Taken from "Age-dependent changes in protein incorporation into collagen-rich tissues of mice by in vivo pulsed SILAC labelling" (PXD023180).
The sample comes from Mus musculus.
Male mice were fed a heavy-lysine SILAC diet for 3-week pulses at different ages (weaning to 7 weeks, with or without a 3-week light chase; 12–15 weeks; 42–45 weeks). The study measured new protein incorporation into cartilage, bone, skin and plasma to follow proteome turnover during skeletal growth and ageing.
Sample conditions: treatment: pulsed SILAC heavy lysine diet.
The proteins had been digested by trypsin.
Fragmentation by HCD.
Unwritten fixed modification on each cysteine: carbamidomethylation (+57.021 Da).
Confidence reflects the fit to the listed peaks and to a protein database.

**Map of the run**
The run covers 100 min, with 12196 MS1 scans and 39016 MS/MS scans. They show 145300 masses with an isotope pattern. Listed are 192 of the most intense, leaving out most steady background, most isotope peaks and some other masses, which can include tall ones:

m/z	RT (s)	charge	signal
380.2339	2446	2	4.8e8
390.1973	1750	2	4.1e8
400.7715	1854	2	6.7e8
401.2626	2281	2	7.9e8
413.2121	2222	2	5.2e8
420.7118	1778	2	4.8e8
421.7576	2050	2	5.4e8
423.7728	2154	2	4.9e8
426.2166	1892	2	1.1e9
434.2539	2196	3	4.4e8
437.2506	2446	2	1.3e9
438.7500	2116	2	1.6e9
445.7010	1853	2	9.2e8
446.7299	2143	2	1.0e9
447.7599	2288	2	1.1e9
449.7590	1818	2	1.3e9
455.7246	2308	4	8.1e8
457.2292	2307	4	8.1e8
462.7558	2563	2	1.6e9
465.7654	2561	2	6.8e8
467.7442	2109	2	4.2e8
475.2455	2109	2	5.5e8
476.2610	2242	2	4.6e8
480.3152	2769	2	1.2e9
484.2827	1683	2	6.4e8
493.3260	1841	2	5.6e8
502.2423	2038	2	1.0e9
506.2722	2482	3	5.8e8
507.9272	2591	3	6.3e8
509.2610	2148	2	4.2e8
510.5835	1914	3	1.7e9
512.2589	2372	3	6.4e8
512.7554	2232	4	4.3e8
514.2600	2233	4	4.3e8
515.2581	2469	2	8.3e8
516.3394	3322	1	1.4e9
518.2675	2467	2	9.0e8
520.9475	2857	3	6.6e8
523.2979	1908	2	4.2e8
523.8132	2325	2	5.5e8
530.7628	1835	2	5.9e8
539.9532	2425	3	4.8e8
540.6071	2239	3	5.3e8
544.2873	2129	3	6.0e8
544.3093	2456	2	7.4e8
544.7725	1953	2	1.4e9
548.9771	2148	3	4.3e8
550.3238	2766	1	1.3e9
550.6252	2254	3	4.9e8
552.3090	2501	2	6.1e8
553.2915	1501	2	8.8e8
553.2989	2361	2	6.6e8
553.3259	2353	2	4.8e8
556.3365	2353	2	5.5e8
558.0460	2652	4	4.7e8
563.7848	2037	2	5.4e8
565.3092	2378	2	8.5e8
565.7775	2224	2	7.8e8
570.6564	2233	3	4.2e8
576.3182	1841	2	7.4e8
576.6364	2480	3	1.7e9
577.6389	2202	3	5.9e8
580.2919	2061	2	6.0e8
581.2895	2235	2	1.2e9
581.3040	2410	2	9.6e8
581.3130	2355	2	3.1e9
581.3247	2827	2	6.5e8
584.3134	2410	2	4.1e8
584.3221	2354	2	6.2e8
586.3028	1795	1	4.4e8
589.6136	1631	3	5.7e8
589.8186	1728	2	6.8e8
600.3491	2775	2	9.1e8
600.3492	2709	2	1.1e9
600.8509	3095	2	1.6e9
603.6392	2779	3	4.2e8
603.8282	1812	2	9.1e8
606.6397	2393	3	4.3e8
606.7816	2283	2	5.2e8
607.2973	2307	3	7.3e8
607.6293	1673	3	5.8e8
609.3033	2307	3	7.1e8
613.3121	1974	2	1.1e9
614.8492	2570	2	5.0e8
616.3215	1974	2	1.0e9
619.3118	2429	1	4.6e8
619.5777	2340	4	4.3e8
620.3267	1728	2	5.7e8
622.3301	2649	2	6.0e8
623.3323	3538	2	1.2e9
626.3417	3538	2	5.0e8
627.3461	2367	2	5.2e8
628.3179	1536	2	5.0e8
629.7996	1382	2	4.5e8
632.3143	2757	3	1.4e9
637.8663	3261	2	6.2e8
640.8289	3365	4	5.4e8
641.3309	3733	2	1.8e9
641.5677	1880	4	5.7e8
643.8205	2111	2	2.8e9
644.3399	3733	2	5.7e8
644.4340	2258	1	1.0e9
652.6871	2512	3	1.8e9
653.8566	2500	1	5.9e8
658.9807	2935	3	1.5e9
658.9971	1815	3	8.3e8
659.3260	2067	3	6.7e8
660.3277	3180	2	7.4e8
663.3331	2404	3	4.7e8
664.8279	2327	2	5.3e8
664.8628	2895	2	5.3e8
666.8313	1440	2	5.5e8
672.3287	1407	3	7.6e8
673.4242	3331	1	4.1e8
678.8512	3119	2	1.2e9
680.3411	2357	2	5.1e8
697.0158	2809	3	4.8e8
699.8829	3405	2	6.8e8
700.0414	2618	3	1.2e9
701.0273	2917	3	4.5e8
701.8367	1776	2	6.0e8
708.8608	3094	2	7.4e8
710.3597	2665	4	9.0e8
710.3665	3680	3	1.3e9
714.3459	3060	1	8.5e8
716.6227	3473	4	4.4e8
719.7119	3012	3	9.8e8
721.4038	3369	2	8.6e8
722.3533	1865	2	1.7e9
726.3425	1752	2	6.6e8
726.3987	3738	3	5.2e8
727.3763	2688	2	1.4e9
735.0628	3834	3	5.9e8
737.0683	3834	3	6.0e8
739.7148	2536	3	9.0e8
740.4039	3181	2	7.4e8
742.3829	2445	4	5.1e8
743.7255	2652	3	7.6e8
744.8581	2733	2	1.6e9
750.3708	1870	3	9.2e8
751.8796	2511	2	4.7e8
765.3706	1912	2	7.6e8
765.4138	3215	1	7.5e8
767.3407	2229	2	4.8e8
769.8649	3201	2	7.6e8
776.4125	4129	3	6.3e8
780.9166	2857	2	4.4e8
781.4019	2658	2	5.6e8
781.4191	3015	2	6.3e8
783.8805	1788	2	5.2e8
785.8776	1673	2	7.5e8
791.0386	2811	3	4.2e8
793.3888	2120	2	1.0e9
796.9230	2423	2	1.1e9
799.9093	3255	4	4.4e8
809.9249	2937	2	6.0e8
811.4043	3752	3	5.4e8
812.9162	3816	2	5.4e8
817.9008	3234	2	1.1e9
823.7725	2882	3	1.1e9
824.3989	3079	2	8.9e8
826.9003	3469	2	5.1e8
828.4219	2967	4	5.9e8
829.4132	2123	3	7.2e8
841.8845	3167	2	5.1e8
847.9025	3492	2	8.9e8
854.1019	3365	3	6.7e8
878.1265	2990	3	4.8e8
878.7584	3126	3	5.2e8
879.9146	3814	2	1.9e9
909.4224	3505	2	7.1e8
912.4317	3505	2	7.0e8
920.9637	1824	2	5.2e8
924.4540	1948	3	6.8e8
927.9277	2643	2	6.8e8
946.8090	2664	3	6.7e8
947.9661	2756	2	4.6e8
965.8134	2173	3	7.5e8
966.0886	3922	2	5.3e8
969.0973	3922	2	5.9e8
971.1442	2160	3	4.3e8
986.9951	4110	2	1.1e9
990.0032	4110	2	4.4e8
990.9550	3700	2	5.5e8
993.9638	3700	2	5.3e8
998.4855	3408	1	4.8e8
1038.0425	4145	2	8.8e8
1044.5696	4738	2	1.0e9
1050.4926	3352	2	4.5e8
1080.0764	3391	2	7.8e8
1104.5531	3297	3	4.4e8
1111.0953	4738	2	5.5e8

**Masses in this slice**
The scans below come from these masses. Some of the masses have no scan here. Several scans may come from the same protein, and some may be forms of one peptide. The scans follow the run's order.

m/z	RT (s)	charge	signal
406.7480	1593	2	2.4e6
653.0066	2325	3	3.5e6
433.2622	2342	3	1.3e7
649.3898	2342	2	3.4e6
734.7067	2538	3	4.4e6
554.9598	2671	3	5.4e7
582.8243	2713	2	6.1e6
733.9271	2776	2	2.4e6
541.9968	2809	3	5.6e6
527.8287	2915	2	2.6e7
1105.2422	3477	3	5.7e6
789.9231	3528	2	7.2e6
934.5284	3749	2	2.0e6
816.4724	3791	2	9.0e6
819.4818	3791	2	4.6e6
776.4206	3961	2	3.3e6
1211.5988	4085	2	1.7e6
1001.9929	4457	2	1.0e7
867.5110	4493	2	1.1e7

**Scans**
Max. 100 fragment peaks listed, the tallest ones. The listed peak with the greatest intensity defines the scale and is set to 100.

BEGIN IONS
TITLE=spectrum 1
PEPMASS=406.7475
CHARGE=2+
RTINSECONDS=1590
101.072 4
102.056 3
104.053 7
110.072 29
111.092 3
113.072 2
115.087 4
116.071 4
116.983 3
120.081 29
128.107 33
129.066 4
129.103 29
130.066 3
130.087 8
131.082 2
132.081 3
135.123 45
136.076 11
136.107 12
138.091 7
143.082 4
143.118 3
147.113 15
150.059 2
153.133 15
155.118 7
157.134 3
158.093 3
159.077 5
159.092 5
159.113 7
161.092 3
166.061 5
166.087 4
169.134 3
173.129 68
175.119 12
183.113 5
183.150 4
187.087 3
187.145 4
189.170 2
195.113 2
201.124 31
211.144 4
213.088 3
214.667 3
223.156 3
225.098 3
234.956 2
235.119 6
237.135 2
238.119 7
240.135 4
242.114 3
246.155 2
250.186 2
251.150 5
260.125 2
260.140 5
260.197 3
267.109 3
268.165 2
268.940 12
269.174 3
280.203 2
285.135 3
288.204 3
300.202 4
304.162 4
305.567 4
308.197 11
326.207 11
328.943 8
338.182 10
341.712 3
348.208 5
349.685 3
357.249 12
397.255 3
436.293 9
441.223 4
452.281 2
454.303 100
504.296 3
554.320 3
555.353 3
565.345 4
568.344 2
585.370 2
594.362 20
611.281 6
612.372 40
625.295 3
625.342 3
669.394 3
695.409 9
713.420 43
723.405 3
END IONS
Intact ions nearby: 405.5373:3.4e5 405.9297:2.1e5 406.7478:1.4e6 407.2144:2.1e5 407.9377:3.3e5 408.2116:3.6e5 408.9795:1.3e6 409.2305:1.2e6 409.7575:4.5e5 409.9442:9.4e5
Best hit: VTGTPPIK
Match probability: 0.99
Not ruled out: n/a
Source protein: Titin (Ttn, A2ASS6)
Ions assigned:
129.103,y1-H2O
130.087,y1-NH3
131.082,internal TG-CO
147.113,y1
159.077,internal TG
173.129,a2
183.113,b2-H2O
183.150,internal PI-CO
195.113,internal PP
201.124,b2
211.144,internal PI
240.135,b3-H2O
242.114,internal TGT-H2O
260.125,internal TGT
260.197,y2
269.174,y5-H2O²⁺
308.197,internal PPI
348.208,y7-H2O²⁺
357.249,y3
436.293,y4-H2O
454.303,y4
555.353,y5
594.362,y6-H2O
612.372,y6
695.409,y7-H2O
713.420,y7

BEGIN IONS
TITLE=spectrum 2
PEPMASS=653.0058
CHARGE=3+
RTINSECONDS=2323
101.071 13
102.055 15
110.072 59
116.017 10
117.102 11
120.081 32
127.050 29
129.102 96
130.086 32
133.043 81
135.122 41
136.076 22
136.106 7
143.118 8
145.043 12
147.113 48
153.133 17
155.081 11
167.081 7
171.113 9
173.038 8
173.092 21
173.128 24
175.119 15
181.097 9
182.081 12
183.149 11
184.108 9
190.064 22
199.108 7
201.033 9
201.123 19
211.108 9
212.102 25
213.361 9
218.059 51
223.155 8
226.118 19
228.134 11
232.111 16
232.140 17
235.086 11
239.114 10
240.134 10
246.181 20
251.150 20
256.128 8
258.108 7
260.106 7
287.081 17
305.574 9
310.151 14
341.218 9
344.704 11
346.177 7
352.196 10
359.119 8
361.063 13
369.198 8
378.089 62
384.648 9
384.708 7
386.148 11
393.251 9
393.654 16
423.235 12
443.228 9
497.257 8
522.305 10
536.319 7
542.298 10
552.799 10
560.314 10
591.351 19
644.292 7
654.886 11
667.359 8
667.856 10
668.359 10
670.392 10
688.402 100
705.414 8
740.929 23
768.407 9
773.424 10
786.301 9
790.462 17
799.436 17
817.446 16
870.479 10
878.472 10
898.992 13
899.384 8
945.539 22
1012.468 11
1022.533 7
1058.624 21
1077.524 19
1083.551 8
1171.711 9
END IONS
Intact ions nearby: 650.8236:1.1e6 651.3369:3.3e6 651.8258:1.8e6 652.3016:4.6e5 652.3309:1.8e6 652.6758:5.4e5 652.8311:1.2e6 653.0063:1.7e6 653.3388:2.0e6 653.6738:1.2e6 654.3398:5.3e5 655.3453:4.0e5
Best hit: CGCVATHLLKEPPTFVK
Match probability: 0.99
Not ruled out: n/a
Source protein: Titin (Ttn, A2ASS6)
Ions assigned:
102.055,immonium E
110.072,immonium H
120.081,immonium F
129.102,y1-H2O
130.086,y1-NH3
133.043,a1
143.118,internal VA-CO
147.113,y1
155.081,internal AT-H2O
171.113,internal VA
173.092,internal AT
181.097,internal PT-H2O
190.064,a2
199.108,internal PT
218.059,b2
223.155,internal HL-CO
232.111,internal CV-CO
239.114,internal TH
246.181,y2
251.150,internal HL
260.106,internal CV
310.151,internal ATH
344.704,y6²⁺
346.177,internal PTF
352.196,internal THL
378.089,b3
384.648,b7-H2O²⁺
393.251,y3
393.654,b7²⁺
423.235,internal ATHL
443.228,internal PPTF
542.298,internal PPTFV
591.351,y5
654.886,y11²⁺
670.392,y6-H2O
688.402,y6
705.414,y12²⁺
740.929,y13²⁺
786.301,b7
790.462,y14²⁺
799.436,y7-H2O
817.446,y7
870.479,y15²⁺
898.992,y16²⁺
899.384,b8
945.539,y8
1012.468,b9
1058.624,y9
1171.711,y10

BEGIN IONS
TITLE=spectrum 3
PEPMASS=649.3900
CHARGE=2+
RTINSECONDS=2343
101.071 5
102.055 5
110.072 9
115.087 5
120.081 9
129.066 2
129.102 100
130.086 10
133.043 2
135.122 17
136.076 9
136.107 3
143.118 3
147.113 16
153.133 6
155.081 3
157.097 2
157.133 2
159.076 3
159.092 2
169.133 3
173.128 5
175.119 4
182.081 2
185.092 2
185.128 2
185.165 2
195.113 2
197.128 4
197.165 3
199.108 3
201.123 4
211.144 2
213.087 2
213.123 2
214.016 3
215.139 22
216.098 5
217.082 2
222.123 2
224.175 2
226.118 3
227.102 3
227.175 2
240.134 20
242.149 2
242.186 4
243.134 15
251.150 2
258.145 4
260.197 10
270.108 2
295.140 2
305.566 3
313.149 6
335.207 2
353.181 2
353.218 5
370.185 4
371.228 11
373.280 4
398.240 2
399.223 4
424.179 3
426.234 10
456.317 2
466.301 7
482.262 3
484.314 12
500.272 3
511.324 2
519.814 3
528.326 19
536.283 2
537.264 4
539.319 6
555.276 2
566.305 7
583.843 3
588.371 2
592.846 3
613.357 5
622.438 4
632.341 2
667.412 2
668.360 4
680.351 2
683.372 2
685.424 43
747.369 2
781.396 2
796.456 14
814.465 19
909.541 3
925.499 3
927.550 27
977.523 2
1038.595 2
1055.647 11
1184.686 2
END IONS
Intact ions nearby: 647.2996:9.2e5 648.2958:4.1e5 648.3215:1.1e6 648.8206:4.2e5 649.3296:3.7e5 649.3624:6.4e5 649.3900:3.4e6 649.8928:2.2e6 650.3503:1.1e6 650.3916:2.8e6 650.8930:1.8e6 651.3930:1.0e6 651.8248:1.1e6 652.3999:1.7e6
Best hit: IEKLEPSQLLK
Match probability: 0.99
Not ruled out: n/a
Source protein: Titin (Ttn, A2ASS6)
Ions assigned:
101.071,immonium Q
102.055,immonium E
129.102,y1-H2O
130.086,y1-NH3
147.113,y1
157.097,internal PS-CO
185.092,internal PS
199.108,internal EP-CO
215.139,a2
216.098,internal SQ
227.102,internal EP
227.175,internal LL
240.134,internal EK-H2O
242.149,internal QL
242.186,y2-H2O
243.134,b2
258.145,internal EK
260.197,y2
295.140,internal PSQ-H2O
313.149,internal PSQ
353.218,b3-H2O
371.228,b3
373.280,y3
399.223,b7²⁺
426.234,internal PSQL
456.317,a4
466.301,b4-H2O
484.314,b4
500.272,internal EKLE
519.814,y9-NH3²⁺
528.326,y9²⁺
539.319,internal PSQLL
583.843,y10-H2O²⁺
588.371,y5
592.846,y10²⁺
613.357,b5
667.412,y6-H2O
685.424,y6
796.456,y7-H2O
814.465,y7
909.541,y8-H2O
925.499,b8
927.550,y8
1055.647,y9
1184.686,y10

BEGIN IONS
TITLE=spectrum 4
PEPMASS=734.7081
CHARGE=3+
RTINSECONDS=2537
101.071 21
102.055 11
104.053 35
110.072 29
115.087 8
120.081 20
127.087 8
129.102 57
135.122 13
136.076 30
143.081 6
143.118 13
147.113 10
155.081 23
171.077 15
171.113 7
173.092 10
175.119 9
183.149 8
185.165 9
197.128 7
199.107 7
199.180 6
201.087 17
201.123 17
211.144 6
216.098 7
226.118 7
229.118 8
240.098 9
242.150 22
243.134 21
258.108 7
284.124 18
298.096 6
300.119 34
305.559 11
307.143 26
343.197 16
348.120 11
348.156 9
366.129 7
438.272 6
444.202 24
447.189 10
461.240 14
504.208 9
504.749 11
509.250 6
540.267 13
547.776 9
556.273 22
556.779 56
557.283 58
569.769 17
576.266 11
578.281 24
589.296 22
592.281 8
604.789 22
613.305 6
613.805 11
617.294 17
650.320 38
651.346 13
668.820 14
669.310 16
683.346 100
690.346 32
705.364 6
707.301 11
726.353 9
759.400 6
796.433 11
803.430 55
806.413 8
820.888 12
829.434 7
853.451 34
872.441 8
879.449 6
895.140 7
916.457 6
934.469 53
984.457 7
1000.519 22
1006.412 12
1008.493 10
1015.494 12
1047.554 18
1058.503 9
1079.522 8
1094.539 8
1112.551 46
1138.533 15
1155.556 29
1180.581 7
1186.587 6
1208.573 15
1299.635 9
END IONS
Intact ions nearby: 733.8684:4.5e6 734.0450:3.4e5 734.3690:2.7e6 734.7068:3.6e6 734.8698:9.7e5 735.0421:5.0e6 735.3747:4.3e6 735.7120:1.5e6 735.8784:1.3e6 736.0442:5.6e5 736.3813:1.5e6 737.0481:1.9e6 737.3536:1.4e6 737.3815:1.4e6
Best hit: KVDPSYLMLPGESAR(cit)LHCK
Match probability: 0.90
Not ruled out: n/a
Source protein: Titin (Ttn, A2ASS6)
Ions assigned:
102.055,immonium E
104.053,immonium M
110.072,immonium H
129.102,y1-H2O
136.076,immonium Y
147.113,y1
211.144,b2-NH3
284.124,internal PGE
300.119,internal DPS
307.143,y2
343.197,b3
348.156,internal PSY
444.202,y3
461.240,internal PSYL
557.283,y4
569.769,y10-NH3²⁺
578.281,y10²⁺
592.281,internal PSYLM
690.346,b6
705.364,internal PSYLML
803.430,b7
872.441,y7
916.457,b8-H2O
934.469,b8
984.457,y8-NH3
1047.554,b9
1058.503,y9
1138.533,y10-NH3
1155.556,y10

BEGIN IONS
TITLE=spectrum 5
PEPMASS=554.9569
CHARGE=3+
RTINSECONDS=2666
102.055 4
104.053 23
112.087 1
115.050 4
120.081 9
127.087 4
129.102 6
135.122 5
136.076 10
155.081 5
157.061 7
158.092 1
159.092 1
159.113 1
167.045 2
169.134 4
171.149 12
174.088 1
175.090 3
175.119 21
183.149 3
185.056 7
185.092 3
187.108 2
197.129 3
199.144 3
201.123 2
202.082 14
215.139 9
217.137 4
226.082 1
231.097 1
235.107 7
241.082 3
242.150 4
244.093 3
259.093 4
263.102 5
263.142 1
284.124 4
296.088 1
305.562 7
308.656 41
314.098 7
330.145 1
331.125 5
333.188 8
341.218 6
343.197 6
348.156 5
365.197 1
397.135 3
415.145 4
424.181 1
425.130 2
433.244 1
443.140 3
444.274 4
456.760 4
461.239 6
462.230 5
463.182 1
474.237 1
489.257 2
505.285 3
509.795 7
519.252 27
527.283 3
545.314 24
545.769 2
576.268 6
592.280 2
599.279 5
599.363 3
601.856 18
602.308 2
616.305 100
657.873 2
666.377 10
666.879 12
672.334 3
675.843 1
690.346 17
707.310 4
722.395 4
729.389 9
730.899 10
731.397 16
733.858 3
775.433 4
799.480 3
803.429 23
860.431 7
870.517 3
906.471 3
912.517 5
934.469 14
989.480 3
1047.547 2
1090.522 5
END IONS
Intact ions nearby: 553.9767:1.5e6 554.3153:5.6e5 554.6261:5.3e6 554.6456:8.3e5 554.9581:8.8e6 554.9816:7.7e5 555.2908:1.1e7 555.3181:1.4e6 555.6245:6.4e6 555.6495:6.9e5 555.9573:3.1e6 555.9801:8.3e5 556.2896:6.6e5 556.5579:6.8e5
Compared with scan 4, the neutral mass is about 539.25 Da lighter. Shared peaks include scan 4's b3, b6, b7, b8 and b9. Shifted by that mass, divided by the ion's charge: scan 4's y7 to 333.188 (y3 here), y9 to 519.252 (y5 here), y10 to 616.305 (y6 here), y10²⁺ to 308.656 (y6²⁺ here).
Best hit: KVDPSYLMLPGESAR
Match probability: 0.99
Not ruled out: n/a
Source protein: Titin (Ttn, A2ASS6)
Ions assigned:
102.055,immonium E
104.053,immonium M
112.087,immonium R-NH3
127.087,internal PG-CO
136.076,immonium Y
155.081,internal PG
158.092,y1-NH3
175.119,y1
185.092,internal PS
284.124,internal PGE
308.656,y6²⁺
330.145,internal PSY-H2O
333.188,y3
343.197,b3
348.156,internal PSY
365.197,y7²⁺
461.239,internal PSYL
462.230,y4
463.182,internal DPSY
519.252,y5
527.283,b5
592.280,internal PSYLM
599.279,y6-NH3
616.305,y6
672.334,b6-H2O
690.346,b6
729.389,y7
775.433,a7
803.429,b7
860.431,y8
906.471,a8
934.469,b8
1047.547,b9

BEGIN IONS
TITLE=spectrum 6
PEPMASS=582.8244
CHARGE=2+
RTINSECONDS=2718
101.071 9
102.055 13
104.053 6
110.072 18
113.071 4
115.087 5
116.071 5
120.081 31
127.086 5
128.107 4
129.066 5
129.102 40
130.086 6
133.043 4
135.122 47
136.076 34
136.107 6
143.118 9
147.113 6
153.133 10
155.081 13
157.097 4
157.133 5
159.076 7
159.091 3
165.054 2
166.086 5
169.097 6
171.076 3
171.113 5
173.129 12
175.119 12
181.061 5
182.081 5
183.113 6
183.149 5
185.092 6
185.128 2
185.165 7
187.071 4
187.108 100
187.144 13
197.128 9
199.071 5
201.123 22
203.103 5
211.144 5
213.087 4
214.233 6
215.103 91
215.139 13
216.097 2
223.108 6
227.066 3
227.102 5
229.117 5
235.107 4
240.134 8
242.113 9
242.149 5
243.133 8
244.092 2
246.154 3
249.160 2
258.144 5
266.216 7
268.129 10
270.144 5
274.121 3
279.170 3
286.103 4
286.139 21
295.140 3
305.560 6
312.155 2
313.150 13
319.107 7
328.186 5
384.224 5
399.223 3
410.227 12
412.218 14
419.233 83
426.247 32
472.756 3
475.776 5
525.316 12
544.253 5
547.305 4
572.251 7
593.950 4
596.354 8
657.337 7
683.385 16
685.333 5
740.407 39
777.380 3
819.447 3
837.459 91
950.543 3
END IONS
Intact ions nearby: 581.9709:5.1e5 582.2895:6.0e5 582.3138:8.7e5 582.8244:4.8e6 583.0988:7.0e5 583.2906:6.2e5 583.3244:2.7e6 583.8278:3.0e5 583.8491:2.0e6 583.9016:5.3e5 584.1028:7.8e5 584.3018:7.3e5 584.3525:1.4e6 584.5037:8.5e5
Best hit: DVLPGSAVCLK(+6)
Match probability: 0.99
Not ruled out: n/a
Source protein: Titin (Ttn, A2ASS6)
Ions assigned:
127.086,internal PG-CO
133.043,immonium C(cam)
135.122,y1-H2O
136.107,y1-NH3
143.118,internal AV-CO
153.133,y1
155.081,internal PG
159.076,internal SA
171.113,internal AV
183.149,internal LP-CO
187.108,a2
211.144,internal LP
215.103,b2
216.097,internal GSA
240.134,internal SAV-H2O
242.113,internal PGS
258.144,internal SAV
266.216,y2
274.121,internal CL
313.150,internal PGSA
328.186,b3
410.227,y8-H2O²⁺
412.218,internal PGSAV
419.233,y8²⁺
426.247,y3
475.776,y9²⁺
525.316,y4
572.251,internal PGSAVC
596.354,y5
683.385,y6
740.407,y7
819.447,y8-H2O
837.459,y8
950.543,y9

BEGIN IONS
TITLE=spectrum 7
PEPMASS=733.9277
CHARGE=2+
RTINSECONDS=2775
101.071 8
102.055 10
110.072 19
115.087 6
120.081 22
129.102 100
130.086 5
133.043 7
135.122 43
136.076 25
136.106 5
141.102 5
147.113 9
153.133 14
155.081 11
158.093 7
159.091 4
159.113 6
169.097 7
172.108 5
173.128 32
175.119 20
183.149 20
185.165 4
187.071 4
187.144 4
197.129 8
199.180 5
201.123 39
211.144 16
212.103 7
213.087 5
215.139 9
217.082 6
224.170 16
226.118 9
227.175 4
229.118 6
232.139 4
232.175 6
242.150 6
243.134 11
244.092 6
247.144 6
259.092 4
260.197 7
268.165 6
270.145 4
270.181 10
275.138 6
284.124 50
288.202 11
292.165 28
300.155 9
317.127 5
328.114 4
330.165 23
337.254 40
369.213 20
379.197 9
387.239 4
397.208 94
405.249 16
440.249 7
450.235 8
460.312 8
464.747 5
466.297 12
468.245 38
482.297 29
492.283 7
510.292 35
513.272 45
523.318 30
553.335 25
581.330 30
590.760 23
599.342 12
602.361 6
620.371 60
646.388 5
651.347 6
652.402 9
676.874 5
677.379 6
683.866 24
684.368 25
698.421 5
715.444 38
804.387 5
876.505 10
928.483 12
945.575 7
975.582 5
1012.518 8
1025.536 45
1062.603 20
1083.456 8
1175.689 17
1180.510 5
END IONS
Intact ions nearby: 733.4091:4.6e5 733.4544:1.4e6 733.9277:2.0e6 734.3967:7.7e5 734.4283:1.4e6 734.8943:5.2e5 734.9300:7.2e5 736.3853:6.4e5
Best hit: YKISVTDTVSILK
Match probability: 0.90
Not ruled out: n/a
Source protein: Titin (Ttn, A2ASS6)
Ions assigned:
129.102,y1-H2O
130.086,y1-NH3
136.076,immonium Y
147.113,y1
260.197,y2
275.138,b2-NH3
292.165,b2
387.239,b3-H2O
405.249,b3
460.312,y4
492.283,b4
652.402,y12²⁺
876.505,y8
1062.603,y10
1175.689,y11

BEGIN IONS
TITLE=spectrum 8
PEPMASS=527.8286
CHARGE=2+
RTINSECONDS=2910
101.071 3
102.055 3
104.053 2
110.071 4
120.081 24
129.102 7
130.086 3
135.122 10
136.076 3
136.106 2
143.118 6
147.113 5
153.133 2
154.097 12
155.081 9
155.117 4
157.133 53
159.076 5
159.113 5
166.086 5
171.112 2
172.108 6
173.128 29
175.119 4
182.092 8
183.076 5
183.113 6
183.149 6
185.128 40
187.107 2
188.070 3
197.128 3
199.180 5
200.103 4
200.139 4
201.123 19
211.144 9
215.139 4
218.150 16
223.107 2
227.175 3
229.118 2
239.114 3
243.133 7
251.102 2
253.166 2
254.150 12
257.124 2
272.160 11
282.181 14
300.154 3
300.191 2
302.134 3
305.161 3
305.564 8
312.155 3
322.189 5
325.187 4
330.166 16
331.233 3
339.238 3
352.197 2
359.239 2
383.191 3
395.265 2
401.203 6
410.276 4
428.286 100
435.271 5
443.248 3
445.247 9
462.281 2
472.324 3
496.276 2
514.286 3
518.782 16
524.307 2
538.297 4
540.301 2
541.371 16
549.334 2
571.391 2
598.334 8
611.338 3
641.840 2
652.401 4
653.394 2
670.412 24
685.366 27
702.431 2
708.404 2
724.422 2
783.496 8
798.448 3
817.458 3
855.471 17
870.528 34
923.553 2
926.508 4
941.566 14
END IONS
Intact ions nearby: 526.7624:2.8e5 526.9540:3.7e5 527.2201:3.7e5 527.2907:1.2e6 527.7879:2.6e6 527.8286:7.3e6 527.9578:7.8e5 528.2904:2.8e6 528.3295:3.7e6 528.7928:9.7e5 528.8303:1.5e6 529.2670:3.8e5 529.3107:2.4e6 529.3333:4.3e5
Best hit: IASLEIPLAK
Match probability: 0.99
Not ruled out: n/a
Source protein: Titin (Ttn, A2ASS6)
Ions assigned:
102.055,immonium E
129.102,y1-H2O
130.086,y1-NH3
147.113,y1
157.133,a2
159.076,internal AS
183.149,internal IP-CO
185.128,b2
200.139,y2-H2O
201.123,y2-NH3
211.144,internal IP
215.139,internal LE-CO
218.150,y2
243.133,internal LE
254.150,b3-H2O
272.160,b3
282.181,internal PLA
312.155,internal SLE-H2O
330.166,internal SLE
331.233,y3
395.265,internal IPLA
401.203,internal ASLE
410.276,y4-H2O
428.286,y4
443.248,internal SLEI
462.281,y9-H2O²⁺
496.276,b5-H2O
514.286,b5
541.371,y5
652.401,y6-H2O
670.412,y6
724.422,b7
783.496,y7
870.528,y8
923.553,y9-H2O
941.566,y9

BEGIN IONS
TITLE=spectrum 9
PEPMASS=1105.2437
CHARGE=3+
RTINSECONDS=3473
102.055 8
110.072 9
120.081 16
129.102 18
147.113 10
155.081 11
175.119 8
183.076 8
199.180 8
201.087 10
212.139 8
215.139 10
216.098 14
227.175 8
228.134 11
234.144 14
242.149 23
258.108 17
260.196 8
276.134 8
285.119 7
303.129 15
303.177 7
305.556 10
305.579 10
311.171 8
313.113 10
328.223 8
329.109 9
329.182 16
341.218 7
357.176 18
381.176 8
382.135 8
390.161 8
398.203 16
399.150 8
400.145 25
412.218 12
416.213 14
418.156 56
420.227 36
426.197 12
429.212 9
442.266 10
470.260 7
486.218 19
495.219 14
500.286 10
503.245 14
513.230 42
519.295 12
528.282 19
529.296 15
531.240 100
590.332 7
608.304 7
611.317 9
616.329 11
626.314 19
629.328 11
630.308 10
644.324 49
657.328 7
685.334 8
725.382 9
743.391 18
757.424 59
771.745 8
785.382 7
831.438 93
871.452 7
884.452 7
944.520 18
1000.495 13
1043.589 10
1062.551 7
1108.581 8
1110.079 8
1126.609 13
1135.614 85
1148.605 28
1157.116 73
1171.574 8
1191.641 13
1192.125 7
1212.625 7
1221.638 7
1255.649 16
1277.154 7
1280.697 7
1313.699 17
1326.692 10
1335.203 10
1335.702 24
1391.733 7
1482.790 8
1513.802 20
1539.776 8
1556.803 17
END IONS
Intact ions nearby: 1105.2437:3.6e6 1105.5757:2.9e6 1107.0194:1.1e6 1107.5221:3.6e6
Best hit: DSSGALIVQEPPSFVTKPGSRDVLPGSAVCLK selected as M+2
Match probability: 0.75
Not ruled out: DSSGALIVQ(deam)EPPSFVTKPGSRDVLPGSAVCLK selected as M+1 [0.15]
Source protein: Titin (Ttn, A2ASS6)
Ions assigned (best match):
102.055,immonium E
120.081,immonium F
129.102,y1-H2O
147.113,y1
216.098,internal SGA
242.149,internal GAL
260.196,y2
303.129,internal SSGA
329.109,b4-H2O
329.182,internal SGAL
341.218,internal IVQ
357.176,internal VQE
390.161,a5
400.145,b5-H2O
412.218,internal PGSAV
418.156,b5
420.227,y3
429.212,internal PPSF
470.260,internal IVQE
503.245,a6
513.230,b6-H2O
519.295,y4
528.282,internal PPSFV
531.240,b6
590.332,y5
616.329,a7
626.314,b7-H2O
629.328,internal PPSFVT
644.324,b7
725.382,b8-H2O
743.391,b8
831.438,y8
871.452,b9
944.520,y9
1000.495,b10
1043.589,y10
1212.625,y23-NH3²⁺

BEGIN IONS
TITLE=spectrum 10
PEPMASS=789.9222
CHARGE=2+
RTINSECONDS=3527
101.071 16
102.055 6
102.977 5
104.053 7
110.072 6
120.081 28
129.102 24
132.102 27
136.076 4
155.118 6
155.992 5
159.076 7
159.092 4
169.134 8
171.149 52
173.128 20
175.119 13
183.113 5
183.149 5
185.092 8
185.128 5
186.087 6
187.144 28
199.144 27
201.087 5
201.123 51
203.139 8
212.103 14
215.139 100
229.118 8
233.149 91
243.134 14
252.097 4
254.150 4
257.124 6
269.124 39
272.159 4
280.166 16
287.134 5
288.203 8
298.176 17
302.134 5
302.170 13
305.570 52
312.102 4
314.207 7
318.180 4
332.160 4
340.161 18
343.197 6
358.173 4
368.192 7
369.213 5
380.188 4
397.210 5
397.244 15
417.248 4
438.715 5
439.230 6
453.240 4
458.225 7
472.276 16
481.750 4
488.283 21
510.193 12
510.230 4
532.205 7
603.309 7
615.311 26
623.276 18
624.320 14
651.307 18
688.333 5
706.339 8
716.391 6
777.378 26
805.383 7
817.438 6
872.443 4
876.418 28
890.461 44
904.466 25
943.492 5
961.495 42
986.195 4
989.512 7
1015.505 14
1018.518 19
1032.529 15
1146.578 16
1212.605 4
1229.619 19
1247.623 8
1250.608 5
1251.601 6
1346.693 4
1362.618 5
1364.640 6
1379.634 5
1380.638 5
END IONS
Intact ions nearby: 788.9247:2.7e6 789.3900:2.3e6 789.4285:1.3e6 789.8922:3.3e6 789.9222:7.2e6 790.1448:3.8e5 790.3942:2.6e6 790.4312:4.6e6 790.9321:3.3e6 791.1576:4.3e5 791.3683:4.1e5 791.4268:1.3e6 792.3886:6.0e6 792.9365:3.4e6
Best hit: KVDDFTALAGQTVTL
Match probability: 0.99
Not ruled out: n/a
Source protein: Titin (Ttn, A2ASS6)
Ions assigned:
101.071,immonium Q
120.081,immonium F
132.102,y1
215.139,y2-H2O
233.149,y2
257.124,internal AGQ
269.124,internal GQT-H2O
287.134,internal GQT
302.170,internal TVT
314.207,y3-H2O
343.197,b3
358.173,internal AGQT
380.188,b7-H2O²⁺
458.225,b4
615.311,b12-H2O²⁺
624.320,b12²⁺
688.333,b6-H2O
706.339,b6
777.378,b7
872.443,b8-H2O
890.461,b8
943.492,b9-H2O
961.495,b9
1018.518,b10
1146.578,b11
1229.619,b12-H2O
1247.623,b12
1346.693,b13

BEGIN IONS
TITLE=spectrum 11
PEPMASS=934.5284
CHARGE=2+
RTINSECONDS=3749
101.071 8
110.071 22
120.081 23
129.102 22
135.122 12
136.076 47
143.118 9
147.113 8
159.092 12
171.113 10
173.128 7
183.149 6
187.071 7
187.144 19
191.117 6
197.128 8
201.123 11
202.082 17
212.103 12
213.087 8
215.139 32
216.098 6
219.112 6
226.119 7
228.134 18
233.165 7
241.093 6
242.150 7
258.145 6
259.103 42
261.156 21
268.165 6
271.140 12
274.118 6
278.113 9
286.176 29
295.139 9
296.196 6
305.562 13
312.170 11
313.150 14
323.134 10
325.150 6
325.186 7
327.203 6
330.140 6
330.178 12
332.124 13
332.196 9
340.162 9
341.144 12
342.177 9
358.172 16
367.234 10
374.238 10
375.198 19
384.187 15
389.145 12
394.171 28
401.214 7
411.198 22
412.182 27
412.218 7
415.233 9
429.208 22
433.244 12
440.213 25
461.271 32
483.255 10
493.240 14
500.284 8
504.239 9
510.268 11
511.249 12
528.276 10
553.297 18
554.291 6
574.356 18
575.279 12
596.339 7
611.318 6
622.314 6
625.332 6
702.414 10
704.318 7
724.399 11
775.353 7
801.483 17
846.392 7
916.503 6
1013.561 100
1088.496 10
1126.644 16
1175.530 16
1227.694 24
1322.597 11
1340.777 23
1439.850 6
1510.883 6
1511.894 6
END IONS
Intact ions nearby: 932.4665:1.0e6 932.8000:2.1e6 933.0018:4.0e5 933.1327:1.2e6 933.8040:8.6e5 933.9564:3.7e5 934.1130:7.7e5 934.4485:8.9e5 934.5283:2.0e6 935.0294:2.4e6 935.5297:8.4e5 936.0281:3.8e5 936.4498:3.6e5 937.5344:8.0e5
Best hit: SNGVAVLTIPDVQISLGGK
Match probability: 0.99
Not ruled out: n/a
Source protein: Titin (Ttn, A2ASS6)
Ions assigned:
101.071,immonium Q
129.102,y1-H2O
147.113,y1
202.082,b2
228.134,internal GVA
241.093,b3-H2O
258.145,internal SLG
259.103,b3
261.156,y3
271.140,internal NGV
327.203,internal GVAV
330.178,a4
340.162,b4-H2O
341.144,b4-NH3
342.177,internal NGVA
358.172,b4
374.238,y4
401.214,a5
411.198,b5-H2O
412.182,b5-NH3
429.208,b5
440.213,internal PDVQ
461.271,y5
500.284,a6
510.268,b6-H2O
511.249,b6-NH3
528.276,b6
553.297,internal PDVQI
574.356,y6
702.414,y7
724.399,b8-H2O
801.483,y8
916.503,y9
1013.561,y10
1126.644,y11
1227.694,y12
1340.777,y13
1439.850,y14
1510.883,y15
1511.894,y15 isotope

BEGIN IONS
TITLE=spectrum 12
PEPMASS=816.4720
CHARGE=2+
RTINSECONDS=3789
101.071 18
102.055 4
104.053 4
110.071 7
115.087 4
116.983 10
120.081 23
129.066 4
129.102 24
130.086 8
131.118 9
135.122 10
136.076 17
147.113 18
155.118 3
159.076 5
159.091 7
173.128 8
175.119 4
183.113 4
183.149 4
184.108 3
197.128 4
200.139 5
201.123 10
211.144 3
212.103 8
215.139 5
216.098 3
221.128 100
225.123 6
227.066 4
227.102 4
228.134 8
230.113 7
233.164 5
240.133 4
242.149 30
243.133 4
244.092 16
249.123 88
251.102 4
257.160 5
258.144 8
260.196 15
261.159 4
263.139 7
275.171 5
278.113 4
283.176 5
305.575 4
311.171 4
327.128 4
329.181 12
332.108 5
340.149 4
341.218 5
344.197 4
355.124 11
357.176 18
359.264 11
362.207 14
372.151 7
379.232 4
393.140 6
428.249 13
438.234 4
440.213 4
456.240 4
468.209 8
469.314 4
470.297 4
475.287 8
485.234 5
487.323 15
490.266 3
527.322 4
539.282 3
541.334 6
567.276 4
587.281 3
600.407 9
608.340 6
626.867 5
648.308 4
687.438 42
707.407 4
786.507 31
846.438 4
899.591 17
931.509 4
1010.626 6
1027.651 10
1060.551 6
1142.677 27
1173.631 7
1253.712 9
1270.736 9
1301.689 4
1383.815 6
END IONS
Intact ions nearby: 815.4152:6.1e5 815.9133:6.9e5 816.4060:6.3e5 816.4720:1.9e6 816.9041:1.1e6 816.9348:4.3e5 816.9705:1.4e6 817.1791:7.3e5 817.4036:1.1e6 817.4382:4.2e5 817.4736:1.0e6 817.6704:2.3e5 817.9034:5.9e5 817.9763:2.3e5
Best hit: TFLQDQLVSLQVLK
Match probability: 0.99
Not ruled out: n/a
Source protein: Titin (Ttn, A2ASS6)
Ions assigned:
101.071,immonium Q
120.081,immonium F
129.102,y1-H2O
130.086,y1-NH3
147.113,y1
173.128,internal SL-CO
183.113,internal SL-H2O
200.139,internal QV-CO
201.123,internal SL
216.098,internal QD-CO
221.128,a2
228.134,internal QV
233.164,internal FL-CO
242.149,internal LQ
244.092,internal QD
249.123,b2
260.196,y2
261.159,internal FL
311.171,internal SLQ-H2O
329.181,internal SLQ
341.218,internal QLV
344.197,b3-H2O
357.176,internal LQD
359.264,y3
362.207,b3
372.151,internal QDQ
428.249,internal QLVS
469.314,y4-H2O
470.297,y4-NH3
485.234,internal LQDQ
487.323,y4
490.266,b4
587.281,b5-H2O
600.407,y5
626.867,y11-H2O²⁺
687.438,y6
786.507,y7
846.438,b7
899.591,y8
1010.626,y9-NH3
1027.651,y9
1142.677,y10
1253.712,y11-NH3
1270.736,y11
1383.815,y12

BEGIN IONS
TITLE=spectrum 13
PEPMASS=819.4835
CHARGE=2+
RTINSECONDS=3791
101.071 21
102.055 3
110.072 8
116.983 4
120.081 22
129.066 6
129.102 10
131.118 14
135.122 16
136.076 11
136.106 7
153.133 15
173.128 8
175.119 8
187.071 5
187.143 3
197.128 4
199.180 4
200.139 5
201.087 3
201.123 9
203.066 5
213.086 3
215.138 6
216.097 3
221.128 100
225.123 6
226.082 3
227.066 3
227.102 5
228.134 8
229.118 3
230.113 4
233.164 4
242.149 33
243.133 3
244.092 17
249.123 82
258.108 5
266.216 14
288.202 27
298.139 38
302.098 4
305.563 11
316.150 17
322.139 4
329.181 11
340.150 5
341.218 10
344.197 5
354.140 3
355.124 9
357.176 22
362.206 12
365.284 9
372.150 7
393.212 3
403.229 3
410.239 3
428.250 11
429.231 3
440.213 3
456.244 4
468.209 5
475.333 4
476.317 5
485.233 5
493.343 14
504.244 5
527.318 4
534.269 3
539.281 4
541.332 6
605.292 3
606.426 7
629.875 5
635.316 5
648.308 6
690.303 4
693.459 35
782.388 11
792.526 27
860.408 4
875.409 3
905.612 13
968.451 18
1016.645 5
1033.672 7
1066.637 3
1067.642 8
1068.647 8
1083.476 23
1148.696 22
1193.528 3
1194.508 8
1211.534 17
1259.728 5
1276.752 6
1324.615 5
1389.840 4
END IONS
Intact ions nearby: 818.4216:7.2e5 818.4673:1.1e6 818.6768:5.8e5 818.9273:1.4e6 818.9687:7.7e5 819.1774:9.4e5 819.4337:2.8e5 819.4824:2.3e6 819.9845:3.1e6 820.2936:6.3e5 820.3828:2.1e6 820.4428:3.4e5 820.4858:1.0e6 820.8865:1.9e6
Against scan 12, the neutral mass is about 6.02 Da heavier. Shared peaks include scan 12's b2 and b3. Moved by the same mass: scan 12's y1 to 153.133, y2 to 266.216, y3 to 365.284, y4 to 493.343, y5 to 606.426.
Best hit: TFLQDQLVSLQVLK(+6)
Match probability: 0.99
Not ruled out: n/a
Source protein: Titin (Ttn, A2ASS6)
Ions assigned:
101.071,immonium Q
120.081,immonium F
135.122,y1-H2O
136.106,y1-NH3
153.133,y1
173.128,internal SL-CO
200.139,internal QV-CO
201.123,internal SL
216.097,internal QD-CO
221.128,a2
228.134,internal QV
242.149,internal LQ
244.092,internal QD
249.123,b2
266.216,y2
329.181,internal SLQ
341.218,internal QLV
344.197,b3-H2O
357.176,internal LQD
362.206,b3
365.284,y3
372.150,internal QDQ
428.250,internal QLVS
456.244,internal DQLV
475.333,y4-H2O
476.317,y4-NH3
485.233,internal LQDQ
493.343,y4
504.244,internal FLQD
605.292,b5
606.426,y5
629.875,y11-H2O²⁺
693.459,y6
792.526,y7
905.612,y8
1016.645,y9-NH3
1033.672,y9
1148.696,y10
1259.728,y11-NH3
1276.752,y11
1389.840,y12

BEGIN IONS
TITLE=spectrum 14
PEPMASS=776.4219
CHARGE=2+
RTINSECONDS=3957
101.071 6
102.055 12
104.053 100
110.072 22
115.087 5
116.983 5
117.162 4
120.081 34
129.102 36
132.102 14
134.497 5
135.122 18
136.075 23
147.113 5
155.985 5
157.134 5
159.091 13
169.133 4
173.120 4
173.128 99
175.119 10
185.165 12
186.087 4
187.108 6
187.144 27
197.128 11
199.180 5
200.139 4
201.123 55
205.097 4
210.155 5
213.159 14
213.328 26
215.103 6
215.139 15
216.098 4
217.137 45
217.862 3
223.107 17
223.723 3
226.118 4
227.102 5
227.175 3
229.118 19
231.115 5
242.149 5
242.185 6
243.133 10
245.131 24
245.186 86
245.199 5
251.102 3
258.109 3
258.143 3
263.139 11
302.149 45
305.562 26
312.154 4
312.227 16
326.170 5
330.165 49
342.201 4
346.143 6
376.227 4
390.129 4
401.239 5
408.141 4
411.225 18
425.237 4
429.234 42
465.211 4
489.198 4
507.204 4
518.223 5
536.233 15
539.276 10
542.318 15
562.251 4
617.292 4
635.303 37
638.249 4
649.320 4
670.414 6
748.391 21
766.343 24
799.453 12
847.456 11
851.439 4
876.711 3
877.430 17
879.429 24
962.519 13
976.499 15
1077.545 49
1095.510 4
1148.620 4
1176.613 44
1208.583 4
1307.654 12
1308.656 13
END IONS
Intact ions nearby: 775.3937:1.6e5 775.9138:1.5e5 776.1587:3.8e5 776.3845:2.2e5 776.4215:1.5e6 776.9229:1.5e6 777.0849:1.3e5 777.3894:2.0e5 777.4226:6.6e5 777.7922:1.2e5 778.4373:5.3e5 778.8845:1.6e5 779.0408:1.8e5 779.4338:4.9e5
Best hit: SIEVLKEYDVMLL
Match probability: 0.99
Not ruled out: n/a
Source protein: Titin (Ttn, A2ASS6)
Ions assigned:
102.055,immonium E
104.053,immonium M
132.102,y1
136.075,immonium Y
173.128,a2
185.165,internal VL-CO
187.108,internal DV-CO
201.123,b2
213.159,internal VL
215.103,internal DV
215.139,internal IE-CO
217.137,internal ML-CO
227.175,y2-H2O
229.118,internal EV
231.115,internal VM
242.185,internal LK
243.133,internal IE
245.131,internal ML
245.186,y2
258.143,internal KE
312.154,b3-H2O
330.165,b3
342.201,internal IEV
346.143,internal DVM
376.227,y3
390.129,internal EYD-H2O
401.239,a4
408.141,internal EYD
411.225,b4-H2O
429.234,b4
507.204,internal EYDV
536.233,internal KEYD
539.276,b9²⁺
542.318,b5
670.414,b6
799.453,b7
962.519,b8
1077.545,b9
1148.620,a10
1176.613,b10
1307.654,b11
1308.656,b11 isotope

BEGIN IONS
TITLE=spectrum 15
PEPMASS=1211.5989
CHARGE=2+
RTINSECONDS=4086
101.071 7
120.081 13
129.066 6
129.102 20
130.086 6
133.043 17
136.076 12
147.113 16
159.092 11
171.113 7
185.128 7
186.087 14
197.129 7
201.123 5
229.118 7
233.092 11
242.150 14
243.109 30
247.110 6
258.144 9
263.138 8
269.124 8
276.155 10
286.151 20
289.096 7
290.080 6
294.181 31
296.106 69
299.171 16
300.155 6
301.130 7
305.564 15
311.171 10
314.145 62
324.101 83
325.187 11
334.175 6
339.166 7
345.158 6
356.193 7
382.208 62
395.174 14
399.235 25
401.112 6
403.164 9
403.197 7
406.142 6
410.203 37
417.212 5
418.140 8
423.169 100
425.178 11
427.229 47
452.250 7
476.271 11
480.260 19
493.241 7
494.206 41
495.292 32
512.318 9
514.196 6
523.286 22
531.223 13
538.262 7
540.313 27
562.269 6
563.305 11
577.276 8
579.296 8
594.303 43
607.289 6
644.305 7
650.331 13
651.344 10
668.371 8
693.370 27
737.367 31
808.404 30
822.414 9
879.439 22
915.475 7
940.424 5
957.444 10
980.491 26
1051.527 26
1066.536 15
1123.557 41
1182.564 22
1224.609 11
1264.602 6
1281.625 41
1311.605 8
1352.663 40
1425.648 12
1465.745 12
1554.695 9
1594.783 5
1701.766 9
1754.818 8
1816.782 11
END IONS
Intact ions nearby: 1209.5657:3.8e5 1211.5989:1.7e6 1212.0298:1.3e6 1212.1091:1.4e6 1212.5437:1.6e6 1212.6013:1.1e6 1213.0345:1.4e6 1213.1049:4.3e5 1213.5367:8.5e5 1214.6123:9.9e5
Best hit: GANALLQCEIAGTGPFEVNWFK
Match probability: 0.99
Not ruled out: n/a
Source protein: Titin (Ttn, A2ASS6)
Ions assigned:
101.071,a2
120.081,immonium F
129.066,b2
129.102,y1-H2O
130.086,y1-NH3
133.043,immonium C(cam)
147.113,y1
159.092,immonium W
242.150,internal IAG
243.109,b3
286.151,a4
294.181,y2
299.171,internal NAL
314.145,b4
399.235,a5
403.164,internal CEI
403.197,internal TGPF
410.203,b5-NH3
418.140,internal QCE
427.229,b5
480.260,y3
512.318,a6
523.286,b6-NH3
531.223,internal LQCE
540.313,b6
577.276,y4-NH3
594.303,y4
651.344,b7-NH3
668.371,b7
693.370,y5
822.414,y6
940.424,b9-NH3
957.444,b9
1066.536,y8
1123.557,y9
1224.609,y10
1264.602,y11-NH3
1281.625,y11
1352.663,y12
1465.745,y13
1594.783,y14
1754.818,y15

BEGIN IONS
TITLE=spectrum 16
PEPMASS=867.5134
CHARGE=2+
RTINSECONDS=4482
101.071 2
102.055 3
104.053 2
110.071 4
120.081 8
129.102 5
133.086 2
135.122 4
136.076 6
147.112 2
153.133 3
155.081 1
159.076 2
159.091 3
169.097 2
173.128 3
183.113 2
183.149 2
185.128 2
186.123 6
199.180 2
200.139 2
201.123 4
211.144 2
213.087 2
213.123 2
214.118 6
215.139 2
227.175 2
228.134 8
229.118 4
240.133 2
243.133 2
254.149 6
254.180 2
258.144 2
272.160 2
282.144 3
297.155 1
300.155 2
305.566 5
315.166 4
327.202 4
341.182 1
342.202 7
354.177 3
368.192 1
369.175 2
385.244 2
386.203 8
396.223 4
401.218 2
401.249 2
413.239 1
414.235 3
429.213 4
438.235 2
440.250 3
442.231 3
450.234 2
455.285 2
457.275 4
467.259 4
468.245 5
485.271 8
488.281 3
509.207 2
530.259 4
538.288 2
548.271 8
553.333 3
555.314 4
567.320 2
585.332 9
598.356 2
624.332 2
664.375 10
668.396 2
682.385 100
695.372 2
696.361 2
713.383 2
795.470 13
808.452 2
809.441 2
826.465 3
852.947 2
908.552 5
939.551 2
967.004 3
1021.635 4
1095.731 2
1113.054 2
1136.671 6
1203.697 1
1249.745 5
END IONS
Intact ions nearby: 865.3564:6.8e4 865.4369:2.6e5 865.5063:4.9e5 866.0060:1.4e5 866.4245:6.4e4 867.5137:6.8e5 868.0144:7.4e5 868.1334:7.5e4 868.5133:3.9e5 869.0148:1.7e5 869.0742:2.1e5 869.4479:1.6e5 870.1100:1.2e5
Best hit: ASINVLDLIIPPSFTK(+6)
Match probability: 0.99
Not ruled out: n/a
Source protein: Titin (Ttn, A2ASS6)
Ions assigned:
120.081,immonium F
135.122,y1-H2O
153.133,y1
159.076,b2
173.128,internal SI-CO
183.113,internal SI-H2O
183.149,internal IP-CO
186.123,internal NV-CO
199.180,internal LI-CO
200.139,internal IN-CO
201.123,internal SI
211.144,internal IP
214.118,internal NV
227.175,internal LI
228.134,internal IN
229.118,internal LD
254.149,b3-H2O
254.180,y2
272.160,b3
282.144,internal PPS
297.155,internal SIN-H2O
315.166,internal SIN
327.202,internal INV
342.202,internal LDL
368.192,b4-H2O
369.175,b4-NH3
386.203,b4
401.249,y3
414.235,internal SINV
429.213,internal PPSF
442.231,internal NVLD
455.285,internal LDLI
457.275,a5
467.259,b5-H2O
468.245,b5-NH3
485.271,b5
488.281,y4
530.259,internal PPSFT
567.320,y5-H2O
585.332,y5
598.356,b6
664.375,y6-H2O
682.385,y6
695.372,b7-H2O
696.361,b7-NH3
713.383,b7
795.470,y7
808.452,b8-H2O
809.441,b8-NH3
826.465,b8
908.552,y8
939.551,b9
1021.635,y9
1136.671,y10
1249.745,y11

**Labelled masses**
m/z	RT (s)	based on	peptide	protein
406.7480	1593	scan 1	VTGTPPIK	Ttn
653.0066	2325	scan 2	CGCVATHLLKEPPTFVK	Ttn
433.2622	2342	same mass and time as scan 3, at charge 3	IEKLEPSQLLK	Ttn
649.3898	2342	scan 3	IEKLEPSQLLK	Ttn
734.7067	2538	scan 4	KVDPSYLMLPGESAR(cit)LHCK	Ttn
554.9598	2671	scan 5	KVDPSYLMLPGESAR	Ttn
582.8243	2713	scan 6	DVLPGSAVCLK(+6)	Ttn
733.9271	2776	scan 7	YKISVTDTVSILK	Ttn
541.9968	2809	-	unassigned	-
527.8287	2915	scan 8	IASLEIPLAK	Ttn
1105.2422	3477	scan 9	DSSGALIVQEPPSFVTKPGSRDVLPGSAVCLK selected as M+2 (uncertain)	Ttn
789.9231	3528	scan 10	KVDDFTALAGQTVTL	Ttn
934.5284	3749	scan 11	SNGVAVLTIPDVQISLGGK	Ttn
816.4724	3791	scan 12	TFLQDQLVSLQVLK	Ttn
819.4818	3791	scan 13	TFLQDQLVSLQVLK(+6)	Ttn
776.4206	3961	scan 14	SIEVLKEYDVMLL	Ttn
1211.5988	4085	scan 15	GANALLQCEIAGTGPFEVNWFK	Ttn
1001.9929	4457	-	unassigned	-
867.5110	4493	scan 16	ASINVLDLIIPPSFTK(+6)	Ttn

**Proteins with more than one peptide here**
- Scans 1, 2, 3, 4, 5, 6, 7, 8, 9, 10, 11, 12, 13, 14, 15 and 16: 15 peptides of Titin (Ttn, A2ASS6). These scans cover residues 4586-4595, 4630-4648, 4733-4754, 4800-4831, 4863-4881, 5083-5114, 5190-5200, 5211-5218, 5289-5301, 5329-5342, 5513-5525 and 5552-5567 of its 35213 residues.